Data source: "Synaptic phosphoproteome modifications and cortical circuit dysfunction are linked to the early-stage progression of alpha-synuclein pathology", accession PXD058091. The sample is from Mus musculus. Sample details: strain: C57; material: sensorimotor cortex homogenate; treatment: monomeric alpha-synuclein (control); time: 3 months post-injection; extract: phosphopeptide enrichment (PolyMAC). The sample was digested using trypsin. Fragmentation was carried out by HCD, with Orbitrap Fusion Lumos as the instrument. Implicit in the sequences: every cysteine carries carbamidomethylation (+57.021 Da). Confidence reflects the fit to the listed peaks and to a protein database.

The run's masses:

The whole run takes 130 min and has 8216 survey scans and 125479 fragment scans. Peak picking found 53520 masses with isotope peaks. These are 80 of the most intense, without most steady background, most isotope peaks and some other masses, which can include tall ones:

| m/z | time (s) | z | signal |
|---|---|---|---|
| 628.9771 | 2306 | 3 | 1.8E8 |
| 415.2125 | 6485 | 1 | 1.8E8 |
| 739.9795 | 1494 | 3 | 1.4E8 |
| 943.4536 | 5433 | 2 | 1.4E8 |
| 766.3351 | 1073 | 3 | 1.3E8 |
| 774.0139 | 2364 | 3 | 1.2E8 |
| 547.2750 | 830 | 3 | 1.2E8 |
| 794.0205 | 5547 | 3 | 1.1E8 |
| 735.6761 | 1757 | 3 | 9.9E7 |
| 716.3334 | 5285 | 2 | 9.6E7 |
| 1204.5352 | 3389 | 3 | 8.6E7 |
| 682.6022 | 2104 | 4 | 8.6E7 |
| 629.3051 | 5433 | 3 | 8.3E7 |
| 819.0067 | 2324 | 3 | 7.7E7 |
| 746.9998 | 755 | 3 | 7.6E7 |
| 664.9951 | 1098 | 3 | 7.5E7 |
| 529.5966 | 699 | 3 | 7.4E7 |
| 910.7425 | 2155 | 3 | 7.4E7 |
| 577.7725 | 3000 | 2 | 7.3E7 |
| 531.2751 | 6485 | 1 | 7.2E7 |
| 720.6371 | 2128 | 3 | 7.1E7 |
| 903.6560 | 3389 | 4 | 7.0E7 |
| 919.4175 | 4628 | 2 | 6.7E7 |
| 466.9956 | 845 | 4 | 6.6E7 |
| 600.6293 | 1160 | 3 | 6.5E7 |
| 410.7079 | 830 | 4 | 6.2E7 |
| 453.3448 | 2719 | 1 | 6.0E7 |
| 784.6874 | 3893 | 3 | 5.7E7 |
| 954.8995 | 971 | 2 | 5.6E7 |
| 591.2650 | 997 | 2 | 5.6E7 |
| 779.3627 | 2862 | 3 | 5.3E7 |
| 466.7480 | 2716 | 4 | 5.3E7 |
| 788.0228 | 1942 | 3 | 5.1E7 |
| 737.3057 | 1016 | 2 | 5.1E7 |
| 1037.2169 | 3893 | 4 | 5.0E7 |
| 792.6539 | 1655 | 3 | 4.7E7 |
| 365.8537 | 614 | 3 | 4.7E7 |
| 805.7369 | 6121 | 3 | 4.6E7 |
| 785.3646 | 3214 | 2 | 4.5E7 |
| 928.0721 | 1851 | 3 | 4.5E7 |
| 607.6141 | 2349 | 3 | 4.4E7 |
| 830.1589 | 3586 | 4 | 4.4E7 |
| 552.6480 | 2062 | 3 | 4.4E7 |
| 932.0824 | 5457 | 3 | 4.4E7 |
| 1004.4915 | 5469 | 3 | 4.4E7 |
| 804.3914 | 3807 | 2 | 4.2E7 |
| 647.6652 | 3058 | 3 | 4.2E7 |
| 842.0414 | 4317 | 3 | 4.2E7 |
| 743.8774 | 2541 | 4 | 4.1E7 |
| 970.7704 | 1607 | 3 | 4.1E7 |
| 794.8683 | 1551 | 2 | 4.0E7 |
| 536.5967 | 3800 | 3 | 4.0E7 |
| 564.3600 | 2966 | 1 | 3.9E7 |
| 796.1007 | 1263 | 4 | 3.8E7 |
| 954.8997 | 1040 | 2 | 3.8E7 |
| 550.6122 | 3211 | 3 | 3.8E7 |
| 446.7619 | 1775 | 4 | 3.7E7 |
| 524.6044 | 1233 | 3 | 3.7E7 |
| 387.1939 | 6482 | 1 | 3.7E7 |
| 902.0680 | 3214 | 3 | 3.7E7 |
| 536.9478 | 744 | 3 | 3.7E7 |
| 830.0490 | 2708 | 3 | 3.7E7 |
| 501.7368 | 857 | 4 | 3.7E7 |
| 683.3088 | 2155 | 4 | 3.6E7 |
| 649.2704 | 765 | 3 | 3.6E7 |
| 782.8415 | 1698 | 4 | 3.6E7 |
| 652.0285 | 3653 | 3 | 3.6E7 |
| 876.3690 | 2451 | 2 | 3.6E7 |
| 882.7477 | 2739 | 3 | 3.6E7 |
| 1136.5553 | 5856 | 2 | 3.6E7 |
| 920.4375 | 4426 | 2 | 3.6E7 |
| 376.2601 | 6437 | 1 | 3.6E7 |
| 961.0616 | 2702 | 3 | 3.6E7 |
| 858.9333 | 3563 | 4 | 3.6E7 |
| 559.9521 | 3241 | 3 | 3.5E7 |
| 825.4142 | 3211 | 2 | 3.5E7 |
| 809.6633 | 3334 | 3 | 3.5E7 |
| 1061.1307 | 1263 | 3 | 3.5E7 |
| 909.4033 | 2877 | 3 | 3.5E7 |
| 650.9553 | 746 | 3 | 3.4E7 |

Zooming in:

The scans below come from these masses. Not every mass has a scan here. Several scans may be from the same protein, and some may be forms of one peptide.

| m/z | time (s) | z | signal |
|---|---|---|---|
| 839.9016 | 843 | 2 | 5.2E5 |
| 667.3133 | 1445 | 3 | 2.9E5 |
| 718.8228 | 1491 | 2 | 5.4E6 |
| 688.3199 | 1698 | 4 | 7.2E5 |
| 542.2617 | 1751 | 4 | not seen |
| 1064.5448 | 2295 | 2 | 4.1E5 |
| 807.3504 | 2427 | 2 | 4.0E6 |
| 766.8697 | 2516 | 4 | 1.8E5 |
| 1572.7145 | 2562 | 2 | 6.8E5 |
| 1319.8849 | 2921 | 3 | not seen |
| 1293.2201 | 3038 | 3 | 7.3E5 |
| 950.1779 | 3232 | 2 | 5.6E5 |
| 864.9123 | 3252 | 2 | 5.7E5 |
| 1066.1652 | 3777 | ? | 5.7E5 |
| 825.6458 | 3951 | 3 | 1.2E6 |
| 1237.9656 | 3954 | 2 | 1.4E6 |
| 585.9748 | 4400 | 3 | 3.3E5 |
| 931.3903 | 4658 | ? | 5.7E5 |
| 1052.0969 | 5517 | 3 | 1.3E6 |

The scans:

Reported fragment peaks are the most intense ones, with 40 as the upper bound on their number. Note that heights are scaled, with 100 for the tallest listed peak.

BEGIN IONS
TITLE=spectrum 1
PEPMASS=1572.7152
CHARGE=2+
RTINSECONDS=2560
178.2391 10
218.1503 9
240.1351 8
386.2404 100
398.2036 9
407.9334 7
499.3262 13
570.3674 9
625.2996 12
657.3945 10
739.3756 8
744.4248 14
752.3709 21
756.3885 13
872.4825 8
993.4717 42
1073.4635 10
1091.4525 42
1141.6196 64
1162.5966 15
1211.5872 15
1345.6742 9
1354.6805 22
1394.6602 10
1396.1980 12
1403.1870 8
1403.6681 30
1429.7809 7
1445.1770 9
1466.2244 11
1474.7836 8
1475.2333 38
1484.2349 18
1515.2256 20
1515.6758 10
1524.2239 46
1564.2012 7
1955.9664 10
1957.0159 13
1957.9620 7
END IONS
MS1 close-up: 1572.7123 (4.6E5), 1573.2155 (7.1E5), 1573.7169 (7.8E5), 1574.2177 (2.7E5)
Best candidate: S[Phospho]ATPATDGRAT[Phospho]PATEESTVPATQSSALPAAK [0.55]; S[Phospho]AT[Phospho]PATDGRATPATEESTVPATQSSALPAAK [0.10]; S[Phospho]ATPAT[Phospho]DGRATPATEESTVPATQSSALPAAK [0.10]
The fragments leave the site open.
Source protein: CaM kinase-like vesicle-associated protein (Camkv, Q3UHL1), if the peptide is right
Labelled peaks for the first candidate: y2 at 218.15 | internal PAA at 240.14 | y4 at 386.24 | internal PATQ at 398.20 | y5 at 499.33 | y6 at 570.37 | y7 at 657.39 | y8 at 744.42 | y9 at 872.48 | b11-H3PO4 at 1091.45 | y12 at 1141.62 | y28-NH3++ at 1394.66 | y28++ at 1403.19 | y29-NH3++ at 1445.18 | parent-NH3++ at 1564.20 | y20 at 1955.97

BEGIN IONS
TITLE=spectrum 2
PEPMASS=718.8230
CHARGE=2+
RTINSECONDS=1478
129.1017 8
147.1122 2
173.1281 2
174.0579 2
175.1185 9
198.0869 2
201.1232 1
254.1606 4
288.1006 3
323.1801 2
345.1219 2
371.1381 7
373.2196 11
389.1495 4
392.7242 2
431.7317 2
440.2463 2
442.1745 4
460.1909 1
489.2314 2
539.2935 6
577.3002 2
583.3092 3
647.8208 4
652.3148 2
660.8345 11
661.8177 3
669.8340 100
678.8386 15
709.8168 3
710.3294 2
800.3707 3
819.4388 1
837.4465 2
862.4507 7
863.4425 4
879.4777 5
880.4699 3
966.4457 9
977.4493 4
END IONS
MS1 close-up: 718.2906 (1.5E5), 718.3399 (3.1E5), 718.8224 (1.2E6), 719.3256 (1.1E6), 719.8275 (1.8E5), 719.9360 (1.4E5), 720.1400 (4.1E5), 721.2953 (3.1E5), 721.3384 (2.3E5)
Best candidate: [Acetyl]-MNTAPSRPS[Phospho]PTR [0.99]
Source protein: Nuclear receptor coactivator 5 (Ncoa5, Q91W39)
Labelled peaks: b1 at 174.06 | y1 at 175.12 | internal RP at 254.16 | b2 at 288.10 | b3-H2O at 371.14 | y3 at 373.22 | b3 at 389.15 | y8-H3PO4++ at 440.25 | b4-H2O at 442.17 | y8++ at 489.23 | y5-H3PO4 at 539.29 | y11-H3PO4++ at 583.31 | parent-H3PO4++ at 669.83 | parent-H2O++ at 709.82 | b7 at 800.37 | y8-H3PO4 at 879.48 | b9-H3PO4 at 966.45 | y8 at 977.45

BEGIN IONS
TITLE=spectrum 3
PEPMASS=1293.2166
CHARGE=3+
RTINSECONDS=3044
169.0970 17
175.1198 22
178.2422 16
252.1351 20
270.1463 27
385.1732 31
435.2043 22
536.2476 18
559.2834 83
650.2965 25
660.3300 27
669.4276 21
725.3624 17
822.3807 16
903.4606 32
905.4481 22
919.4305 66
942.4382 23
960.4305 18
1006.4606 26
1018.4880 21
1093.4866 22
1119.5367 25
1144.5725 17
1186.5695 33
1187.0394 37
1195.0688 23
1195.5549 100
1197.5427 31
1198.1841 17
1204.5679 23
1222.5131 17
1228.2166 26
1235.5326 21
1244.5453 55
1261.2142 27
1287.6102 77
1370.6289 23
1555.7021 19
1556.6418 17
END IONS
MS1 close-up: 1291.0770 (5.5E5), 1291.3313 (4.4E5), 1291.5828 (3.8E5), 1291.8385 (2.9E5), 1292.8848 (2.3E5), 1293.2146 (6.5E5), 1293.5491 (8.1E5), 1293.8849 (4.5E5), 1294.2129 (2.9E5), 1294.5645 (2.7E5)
Best candidate: SATPATDGSATPATDGSVT[Phospho]PATDGSIT[Phospho]PATDGSVTPATDR [0.20]; SATPATDGSATPATDGS[Phospho]VTPATDGSIT[Phospho]PATDGSVTPATDR [0.05]; SATPATDGSATPATDGSVT[Phospho]PATDGS[Phospho]ITPATDGSVTPATDR [0.05]
The fragments leave the site open.
Source protein: CaM kinase-like vesicle-associated protein (Camkv, Q3UHL1), if the peptide is right
Labelled peaks for the first candidate: y1 at 175.12 | internal ATP-H2O at 252.14 | internal ATP at 270.15 | internal PATD at 385.17 | y5 at 559.28 | y6 at 660.33 | y9 at 903.46 | b11 at 960.43 | y10 at 1018.49 | y11 at 1119.54 | y13 at 1287.61 | y14-H3PO4 at 1370.63

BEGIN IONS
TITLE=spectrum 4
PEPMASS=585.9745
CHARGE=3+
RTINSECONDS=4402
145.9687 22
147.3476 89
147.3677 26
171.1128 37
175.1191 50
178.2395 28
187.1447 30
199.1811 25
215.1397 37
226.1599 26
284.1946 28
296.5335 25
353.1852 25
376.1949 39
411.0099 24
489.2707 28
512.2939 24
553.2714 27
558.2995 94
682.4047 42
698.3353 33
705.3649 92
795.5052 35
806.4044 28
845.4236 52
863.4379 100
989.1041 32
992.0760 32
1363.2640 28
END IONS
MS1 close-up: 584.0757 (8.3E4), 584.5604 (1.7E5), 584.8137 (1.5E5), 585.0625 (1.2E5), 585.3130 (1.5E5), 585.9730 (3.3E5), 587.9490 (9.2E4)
Best candidate: LEKPLTIGTFS[Phospho]LNSR [0.99]
Source protein: Copine-5 (Cpne5, Q8JZW4)
Labelled peaks: internal IG at 171.11 | y1 at 175.12 | a2 at 215.14 | y6-H3PO4++ at 353.19 | y3 at 376.19 | y4 at 489.27 | y5-H3PO4 at 558.30 | b6 at 682.40 | y6-H3PO4 at 705.36 | b7 at 795.51 | y7-H3PO4 at 806.40 | y8-H3PO4 at 863.44

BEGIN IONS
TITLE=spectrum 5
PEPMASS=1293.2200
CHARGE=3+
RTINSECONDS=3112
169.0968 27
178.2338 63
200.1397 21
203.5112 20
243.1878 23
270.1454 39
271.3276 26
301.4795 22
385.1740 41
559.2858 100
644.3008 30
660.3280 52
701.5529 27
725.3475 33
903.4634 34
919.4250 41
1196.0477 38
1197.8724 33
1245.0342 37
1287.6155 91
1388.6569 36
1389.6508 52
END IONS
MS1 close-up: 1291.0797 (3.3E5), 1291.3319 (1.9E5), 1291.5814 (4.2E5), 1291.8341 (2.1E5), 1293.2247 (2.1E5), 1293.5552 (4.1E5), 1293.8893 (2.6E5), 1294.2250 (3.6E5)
Best candidate: none found

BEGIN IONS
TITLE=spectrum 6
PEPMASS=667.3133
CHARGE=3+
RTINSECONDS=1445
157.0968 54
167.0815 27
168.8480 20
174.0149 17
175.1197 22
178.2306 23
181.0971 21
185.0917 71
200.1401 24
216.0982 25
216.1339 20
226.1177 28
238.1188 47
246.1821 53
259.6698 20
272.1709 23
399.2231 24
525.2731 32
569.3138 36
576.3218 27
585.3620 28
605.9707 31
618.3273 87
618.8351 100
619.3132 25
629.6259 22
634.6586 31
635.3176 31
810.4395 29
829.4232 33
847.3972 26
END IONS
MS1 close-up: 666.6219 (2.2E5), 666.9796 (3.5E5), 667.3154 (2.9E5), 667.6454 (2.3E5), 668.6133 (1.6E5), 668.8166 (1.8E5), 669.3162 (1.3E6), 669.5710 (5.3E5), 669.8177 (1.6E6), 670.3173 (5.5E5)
Best candidate: no reliable match

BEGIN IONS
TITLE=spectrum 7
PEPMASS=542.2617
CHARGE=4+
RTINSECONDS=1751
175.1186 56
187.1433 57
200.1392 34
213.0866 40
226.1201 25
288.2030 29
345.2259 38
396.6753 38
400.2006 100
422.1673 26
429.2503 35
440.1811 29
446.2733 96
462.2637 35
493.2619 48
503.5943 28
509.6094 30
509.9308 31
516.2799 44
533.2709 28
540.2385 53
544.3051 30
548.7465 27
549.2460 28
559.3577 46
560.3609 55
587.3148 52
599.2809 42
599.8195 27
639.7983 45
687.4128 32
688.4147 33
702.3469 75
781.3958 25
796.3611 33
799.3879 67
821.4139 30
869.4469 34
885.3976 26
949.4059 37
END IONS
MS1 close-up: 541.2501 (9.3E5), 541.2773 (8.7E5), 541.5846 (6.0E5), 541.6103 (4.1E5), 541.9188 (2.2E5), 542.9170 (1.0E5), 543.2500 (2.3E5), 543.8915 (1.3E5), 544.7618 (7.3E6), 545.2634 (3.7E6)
Best candidate: AKPS[Phospho]PEHAPTISAPDASGPQK [0.85]
Source protein: Peroxisomal biogenesis factor 19 (Pex19, Q8VCI5)
Labelled peaks: b2 at 200.14 | y8++ at 400.20 | y4 at 429.25 | y5 at 516.28 | b10-NH3++ at 540.24 | b10++ at 548.75 | b10++ iso1 at 549.25 | y6 at 587.31 | b12-H3PO4++ at 599.82 | b12-H2O++ at 639.80 | y7 at 702.35 | y8-H2O at 781.40 | y8 at 799.39

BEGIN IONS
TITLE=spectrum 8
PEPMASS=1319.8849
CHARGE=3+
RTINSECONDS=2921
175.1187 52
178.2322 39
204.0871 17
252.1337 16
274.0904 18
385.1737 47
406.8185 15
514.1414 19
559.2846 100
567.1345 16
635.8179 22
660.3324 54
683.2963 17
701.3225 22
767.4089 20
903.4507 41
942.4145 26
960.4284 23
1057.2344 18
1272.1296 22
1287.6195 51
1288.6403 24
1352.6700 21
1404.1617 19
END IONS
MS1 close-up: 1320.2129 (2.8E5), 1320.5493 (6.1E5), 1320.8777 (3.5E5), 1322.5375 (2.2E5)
Best candidate: SATPATDGSATPATDGS[Phospho]VT[Phospho]PATDGSIT[Phospho]PATDGSVTPATDR [0.25]; SATPATDGSATPATDGSVT[Phospho]PAT[Phospho]DGSIT[Phospho]PATDGSVTPATDR [0.15]; SATPATDGSATPATDGS[Phospho]VT[Phospho]PATDGS[Phospho]ITPATDGSVTPATDR [0.05]
The fragments leave the site open.
Source protein: CaM kinase-like vesicle-associated protein (Camkv, Q3UHL1), if the peptide is right
Labelled peaks for the first candidate: y1 at 175.12 | internal PATD at 385.17 | y5 at 559.28 | y6 at 660.33 | b8-H2O at 683.30 | y9 at 903.45 | b11-H2O at 942.41 | b11 at 960.43 | y13 at 1287.62

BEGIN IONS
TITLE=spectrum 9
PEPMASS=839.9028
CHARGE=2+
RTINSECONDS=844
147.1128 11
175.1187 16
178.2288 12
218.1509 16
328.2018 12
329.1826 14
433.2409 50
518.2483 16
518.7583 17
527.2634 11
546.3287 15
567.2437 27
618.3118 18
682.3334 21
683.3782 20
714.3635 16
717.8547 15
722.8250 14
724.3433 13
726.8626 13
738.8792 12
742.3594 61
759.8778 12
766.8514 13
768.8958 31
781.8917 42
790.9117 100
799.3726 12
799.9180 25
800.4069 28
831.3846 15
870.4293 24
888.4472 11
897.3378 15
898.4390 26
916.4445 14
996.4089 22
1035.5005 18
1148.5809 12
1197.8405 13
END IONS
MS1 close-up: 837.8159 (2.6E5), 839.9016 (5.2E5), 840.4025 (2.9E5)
Best candidate: RTS[Phospho]TQENVHLSQAK [0.40]; RTST[Phospho]QENVHLSQAK [0.30]; RT[Phospho]STQENVHLSQAK [0.30]
The fragments leave the site open.
Source protein: Membrane-bound glycerophospholipid O-acyltransferase 2 (Mboat2, Q8R3I2)
Labelled peaks for the first candidate: y1 at 147.11 | y2 at 218.15 | y3-NH3 at 329.18 | y4 at 433.24 | b9-H3PO4++ at 518.25 | y5 at 546.33 | b9++ at 567.24 | b11-H3PO4++ at 618.31 | b12-H3PO4++ at 682.33 | y6 at 683.38 | b13-H3PO4++ at 717.85 | b12-NH3++ at 722.83 | b13++ at 766.85 | parent-H3PO4++ at 790.91 | b7-H3PO4 at 799.37 | parent-NH3++ at 831.38 | b7 at 897.34 | b8-H3PO4 at 898.44 | b8 at 996.41 | b9-H3PO4 at 1035.50 | b10-H3PO4 at 1148.58

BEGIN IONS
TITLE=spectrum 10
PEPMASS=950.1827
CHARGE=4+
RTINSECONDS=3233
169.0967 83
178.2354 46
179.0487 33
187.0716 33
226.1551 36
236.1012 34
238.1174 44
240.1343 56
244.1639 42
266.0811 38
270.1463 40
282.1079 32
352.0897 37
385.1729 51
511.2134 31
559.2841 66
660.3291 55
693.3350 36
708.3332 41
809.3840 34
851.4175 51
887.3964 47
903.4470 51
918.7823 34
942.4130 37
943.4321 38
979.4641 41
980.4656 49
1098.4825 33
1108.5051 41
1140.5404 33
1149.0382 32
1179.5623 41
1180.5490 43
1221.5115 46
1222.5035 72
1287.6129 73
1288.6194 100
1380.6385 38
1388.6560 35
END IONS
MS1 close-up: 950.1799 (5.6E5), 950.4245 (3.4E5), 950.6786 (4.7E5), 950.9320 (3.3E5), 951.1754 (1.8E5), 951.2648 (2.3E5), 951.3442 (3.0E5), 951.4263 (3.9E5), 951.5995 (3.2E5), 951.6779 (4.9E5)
Best candidate: SAT[Phospho]PATDGSATPATDGSVTPATDGSITPATDGSVTPATDR [0.20]; SATPATDGSAT[Phospho]PATDGSVTPATDGSITPATDGSVTPATDR [0.15]; SATPATDGS[Phospho]ATPATDGSVTPATDGSITPATDGSVTPATDR [0.10]; S[Phospho]ATPATDGSATPATDGSVTPATDGSITPATDGSVTPATDR [0.10]
The fragments leave the site open.
Source protein: CaM kinase-like vesicle-associated protein (Camkv, Q3UHL1), if the peptide is right
Labelled peaks for the first candidate: y5 at 559.28 | y6 at 660.33 | y9 at 903.45 | b11-H3PO4 at 942.41 | y13 at 1287.61 | y13 iso1 at 1288.62 | y14 at 1388.66

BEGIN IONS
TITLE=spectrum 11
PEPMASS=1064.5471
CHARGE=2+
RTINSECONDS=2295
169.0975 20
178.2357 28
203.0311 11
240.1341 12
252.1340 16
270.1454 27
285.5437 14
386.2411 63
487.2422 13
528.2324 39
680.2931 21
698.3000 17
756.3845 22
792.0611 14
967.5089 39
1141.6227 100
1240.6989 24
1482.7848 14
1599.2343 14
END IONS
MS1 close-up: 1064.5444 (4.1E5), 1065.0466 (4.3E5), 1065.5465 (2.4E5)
Best candidate: ATPATEESTVPATQSSALPAAK [0.60]
Source protein: CaM kinase-like vesicle-associated protein (Camkv, Q3UHL1), if the peptide is right
Labelled peaks: internal PA at 169.10 | internal PAA at 240.13 | b3-H2O at 252.13 | b3 at 270.15 | y4 at 386.24 | internal PATEE at 528.23 | y12 at 1141.62 | y13 at 1240.70

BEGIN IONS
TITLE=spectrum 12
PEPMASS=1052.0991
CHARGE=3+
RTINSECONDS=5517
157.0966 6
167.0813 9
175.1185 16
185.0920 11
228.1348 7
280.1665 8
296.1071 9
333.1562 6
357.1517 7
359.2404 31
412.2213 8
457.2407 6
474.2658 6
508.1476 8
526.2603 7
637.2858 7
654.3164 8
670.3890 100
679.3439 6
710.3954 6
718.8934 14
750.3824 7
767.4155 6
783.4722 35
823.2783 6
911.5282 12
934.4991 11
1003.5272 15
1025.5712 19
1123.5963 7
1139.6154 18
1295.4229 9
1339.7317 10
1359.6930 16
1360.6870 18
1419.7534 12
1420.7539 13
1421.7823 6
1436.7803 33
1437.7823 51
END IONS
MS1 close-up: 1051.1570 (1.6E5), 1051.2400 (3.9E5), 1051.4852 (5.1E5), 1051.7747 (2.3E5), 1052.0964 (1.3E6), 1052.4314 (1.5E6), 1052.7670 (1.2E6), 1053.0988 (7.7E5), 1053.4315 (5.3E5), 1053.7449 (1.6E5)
Best candidate: CYDS[Phospho]PPS[Phospho]S[Phospho]PEMNIPSLNNQLPVDAIR [0.80]
Source protein: Protein PALS2 (Pals2, Q9JLB0), if the peptide is right
Labelled peaks: internal PS-CO at 157.10 | internal PS-H2O at 167.08 | y1 at 175.12 | internal PS at 185.09 | internal NI at 228.13 | a2 at 296.11 | internal NNQ at 357.15 | y3 at 359.24 | internal NIPS at 412.22 | y4-NH3 at 457.24 | y4 at 474.27 | b4-H3PO4 at 508.15 | internal PSLNN at 526.26 | internal PSLNNQ at 654.32 | y6 at 670.39 | y13++ at 718.89 | y7 at 783.47 | y8 at 911.53 | y9 at 1025.57 | y10 at 1139.62 | y12 at 1339.73 | y13-NH3 at 1419.75 | y13-NH3 iso1 at 1420.75 | y13 at 1436.78 | y13 iso1 at 1437.78

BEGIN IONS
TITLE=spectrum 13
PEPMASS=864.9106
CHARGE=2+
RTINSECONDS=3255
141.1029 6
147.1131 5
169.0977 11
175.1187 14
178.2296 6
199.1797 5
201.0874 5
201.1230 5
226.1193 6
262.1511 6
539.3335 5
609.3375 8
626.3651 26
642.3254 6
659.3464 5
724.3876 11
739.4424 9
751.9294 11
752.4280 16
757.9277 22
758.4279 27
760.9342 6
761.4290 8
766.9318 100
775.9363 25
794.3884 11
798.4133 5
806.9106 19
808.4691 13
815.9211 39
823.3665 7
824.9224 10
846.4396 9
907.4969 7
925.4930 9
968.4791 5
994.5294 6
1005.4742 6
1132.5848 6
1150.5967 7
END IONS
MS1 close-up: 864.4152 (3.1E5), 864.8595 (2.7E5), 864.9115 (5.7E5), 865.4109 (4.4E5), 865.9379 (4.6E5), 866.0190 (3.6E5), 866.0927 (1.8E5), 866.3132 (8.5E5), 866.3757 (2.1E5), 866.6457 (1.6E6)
Best candidate: LLRSS[Phospho]ADS[Phospho]LPGPISR [0.60]; LLRS[Phospho]SADS[Phospho]LPGPISR [0.30]
The fragments leave the site open.
Source protein: Nuclear receptor coactivator 5 (Ncoa5, Q91W39)
Labelled peaks for the first candidate: y1 at 175.12 | a2 at 199.18 | y2 at 262.15 | b5-H3PO4 at 539.33 | y6-NH3 at 609.34 | y6 at 626.37 | y7 at 739.44 | y8-H3PO4 at 808.47 | parent-H3PO4++ at 815.92 | b7 at 823.37 | y10-H3PO4 at 994.53 | b9-H3PO4 at 1005.47

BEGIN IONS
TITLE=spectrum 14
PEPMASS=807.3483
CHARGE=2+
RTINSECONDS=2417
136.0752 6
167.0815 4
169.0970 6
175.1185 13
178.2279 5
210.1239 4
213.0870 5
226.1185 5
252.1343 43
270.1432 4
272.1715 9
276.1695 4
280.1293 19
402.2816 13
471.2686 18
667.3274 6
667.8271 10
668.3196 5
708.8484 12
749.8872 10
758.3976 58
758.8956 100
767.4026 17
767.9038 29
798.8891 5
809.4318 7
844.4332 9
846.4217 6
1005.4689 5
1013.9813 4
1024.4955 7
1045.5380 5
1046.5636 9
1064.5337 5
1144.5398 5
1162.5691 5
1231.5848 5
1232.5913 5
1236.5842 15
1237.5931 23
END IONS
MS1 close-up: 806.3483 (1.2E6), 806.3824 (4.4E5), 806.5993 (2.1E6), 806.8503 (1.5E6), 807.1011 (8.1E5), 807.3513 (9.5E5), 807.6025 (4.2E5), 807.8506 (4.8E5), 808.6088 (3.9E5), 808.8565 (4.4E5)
Best candidate: [Acetyl]-AS[Phospho]PPDTDGFSDVRK [0.90]
Source protein: Insulin receptor substrate 1 (Irs1, P35569)
Labelled peaks: b3-H3PO4 at 280.13 | y3 at 402.28 | y12++ at 667.33 | y9 at 1024.50 | y11 at 1236.58 | y11 iso1 at 1237.59

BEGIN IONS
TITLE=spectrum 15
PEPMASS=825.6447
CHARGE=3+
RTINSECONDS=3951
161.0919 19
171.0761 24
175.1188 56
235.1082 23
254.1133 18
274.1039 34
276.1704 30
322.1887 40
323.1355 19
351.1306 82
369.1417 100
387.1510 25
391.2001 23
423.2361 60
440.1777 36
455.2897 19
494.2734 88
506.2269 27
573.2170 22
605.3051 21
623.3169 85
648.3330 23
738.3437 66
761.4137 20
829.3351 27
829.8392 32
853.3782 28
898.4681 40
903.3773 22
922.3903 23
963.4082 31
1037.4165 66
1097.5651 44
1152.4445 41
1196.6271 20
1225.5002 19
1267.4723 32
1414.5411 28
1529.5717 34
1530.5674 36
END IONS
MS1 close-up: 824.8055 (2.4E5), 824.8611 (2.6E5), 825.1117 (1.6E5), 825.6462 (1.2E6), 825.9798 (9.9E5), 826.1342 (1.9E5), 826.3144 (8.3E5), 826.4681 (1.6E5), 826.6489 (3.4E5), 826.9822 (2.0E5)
Best candidate: [Gln->pyro-Glu]-QSTSADFKDFDDDS[Phospho]DDEATFR [0.99]
Source protein: Poly(A) binding protein, cytoplasmic 1-like 2A (Pabpc1l2a, A0ABA7IW68)
Labelled peaks: a2 at 171.08 | y1 at 175.12 | internal SAD at 274.10 | internal FK at 276.17 | y2 at 322.19 | b4-H2O at 369.14 | b4 at 387.15 | internal DFK at 391.20 | y3 at 423.24 | b5-H2O at 440.18 | y4 at 494.27 | internal DFKD at 506.23 | b6 at 573.22 | y5-H2O at 605.31 | y5 at 623.32 | y6 at 738.34 | y14-H3PO4++ at 829.34 | y14-H3PO4++ iso1 at 829.84 | y7 at 853.38 | y8-H3PO4 at 922.39 | b9 at 963.41 | y9-H3PO4 at 1037.42 | y10-H3PO4 at 1152.44 | b11 at 1225.50 | y11-H3PO4 at 1267.47 | y12-H3PO4 at 1414.54 | y13-H3PO4 at 1529.57 | y13-H3PO4 iso1 at 1530.57

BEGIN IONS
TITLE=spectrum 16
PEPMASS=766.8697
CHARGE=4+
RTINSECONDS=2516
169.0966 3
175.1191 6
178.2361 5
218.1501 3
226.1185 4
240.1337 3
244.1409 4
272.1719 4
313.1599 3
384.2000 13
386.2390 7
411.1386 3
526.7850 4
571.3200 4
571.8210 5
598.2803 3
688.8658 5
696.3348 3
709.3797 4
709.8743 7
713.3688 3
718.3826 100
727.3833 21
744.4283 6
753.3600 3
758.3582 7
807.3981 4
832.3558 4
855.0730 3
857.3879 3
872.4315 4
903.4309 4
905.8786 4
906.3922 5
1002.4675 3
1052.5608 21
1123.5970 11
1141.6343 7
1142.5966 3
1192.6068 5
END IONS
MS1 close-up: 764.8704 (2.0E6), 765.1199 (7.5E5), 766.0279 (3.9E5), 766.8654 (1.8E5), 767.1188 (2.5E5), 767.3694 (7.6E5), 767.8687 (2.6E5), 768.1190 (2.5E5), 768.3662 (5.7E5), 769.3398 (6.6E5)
Best candidate: SAT[Phospho]PATDGRATPATEESTVPATQSSALPAAK [0.20]; S[Phospho]ATPATDGRATPATEESTVPATQSSALPAAK [0.15]; SATPATDGRAT[Phospho]PATEESTVPATQSSALPAAK [0.10]
The fragments leave the site open.
Source protein: CaM kinase-like vesicle-associated protein (Camkv, Q3UHL1), if the peptide is right
Labelled peaks for the first candidate: y2 at 218.15 | y4 at 386.24 | y12++ at 571.32 | y12++ iso1 at 571.82 | y8 at 744.43 | y12-H2O at 1123.60 | y12 at 1141.63 | y23++ at 1142.60

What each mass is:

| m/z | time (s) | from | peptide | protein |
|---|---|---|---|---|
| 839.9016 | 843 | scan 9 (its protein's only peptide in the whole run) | RTS[Phospho]TQENVHLSQAK (site uncertain) | Mboat2 (rests on one peptide) |
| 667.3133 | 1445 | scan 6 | unknown | - |
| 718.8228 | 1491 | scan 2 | [Acetyl]-MNTAPSRPS[Phospho]PTR | Ncoa5 |
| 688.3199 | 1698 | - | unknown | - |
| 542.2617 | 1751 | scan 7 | AKPS[Phospho]PEHAPTISAPDASGPQK | Pex19 |
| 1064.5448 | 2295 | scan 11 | ATPATEESTVPATQSSALPAAK (uncertain) | Camkv, if the peptide is right |
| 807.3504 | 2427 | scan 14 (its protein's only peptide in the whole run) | [Acetyl]-AS[Phospho]PPDTDGFSDVRK | Irs1 (rests on one peptide) |
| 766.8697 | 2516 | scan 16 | SAT[Phospho]PATDGRATPATEESTVPATQSSALPAAK (only a guess) | Camkv, if the peptide is right |
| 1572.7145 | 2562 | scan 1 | S[Phospho]ATPATDGRAT[Phospho]PATEESTVPATQSSALPAAK (uncertain) | Camkv, if the peptide is right |
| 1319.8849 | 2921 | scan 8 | SATPATDGSATPATDGS[Phospho]VT[Phospho]PATDGSIT[Phospho]PATDGSVTPATDR (only a guess) | Camkv, if the peptide is right |
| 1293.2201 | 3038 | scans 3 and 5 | SATPATDGSATPATDGSVT[Phospho]PATDGSIT[Phospho]PATDGSVTPATDR (only a guess) | Camkv, if the peptide is right |
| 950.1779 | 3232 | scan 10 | SAT[Phospho]PATDGSATPATDGSVTPATDGSITPATDGSVTPATDR (only a guess) | Camkv, if the peptide is right |
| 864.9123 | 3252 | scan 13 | LLRSS[Phospho]ADS[Phospho]LPGPISR (site uncertain) | Ncoa5 |
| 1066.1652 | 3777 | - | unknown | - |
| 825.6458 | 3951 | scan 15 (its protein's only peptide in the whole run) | [Gln->pyro-Glu]-QSTSADFKDFDDDS[Phospho]DDEATFR | Pabpc1l2a (rests on one peptide) |
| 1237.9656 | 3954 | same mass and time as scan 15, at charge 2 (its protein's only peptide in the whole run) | [Gln->pyro-Glu]-QSTSADFKDFDDDS[Phospho]DDEATFR | Pabpc1l2a (rests on one peptide) |
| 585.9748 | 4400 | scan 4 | LEKPLTIGTFS[Phospho]LNSR | Cpne5 |
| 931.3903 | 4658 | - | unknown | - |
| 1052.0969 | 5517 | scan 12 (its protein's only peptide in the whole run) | CYDS[Phospho]PPS[Phospho]S[Phospho]PEMNIPSLNNQLPVDAIR (uncertain) | Pals2, if the peptide is right (rests on one peptide) |

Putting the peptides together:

- Scans 2 and 13: 2 peptides of Nuclear receptor coactivator 5 (Ncoa5, Q91W39). These scans cover residues 1-12 and 374-388 of its 579 residues.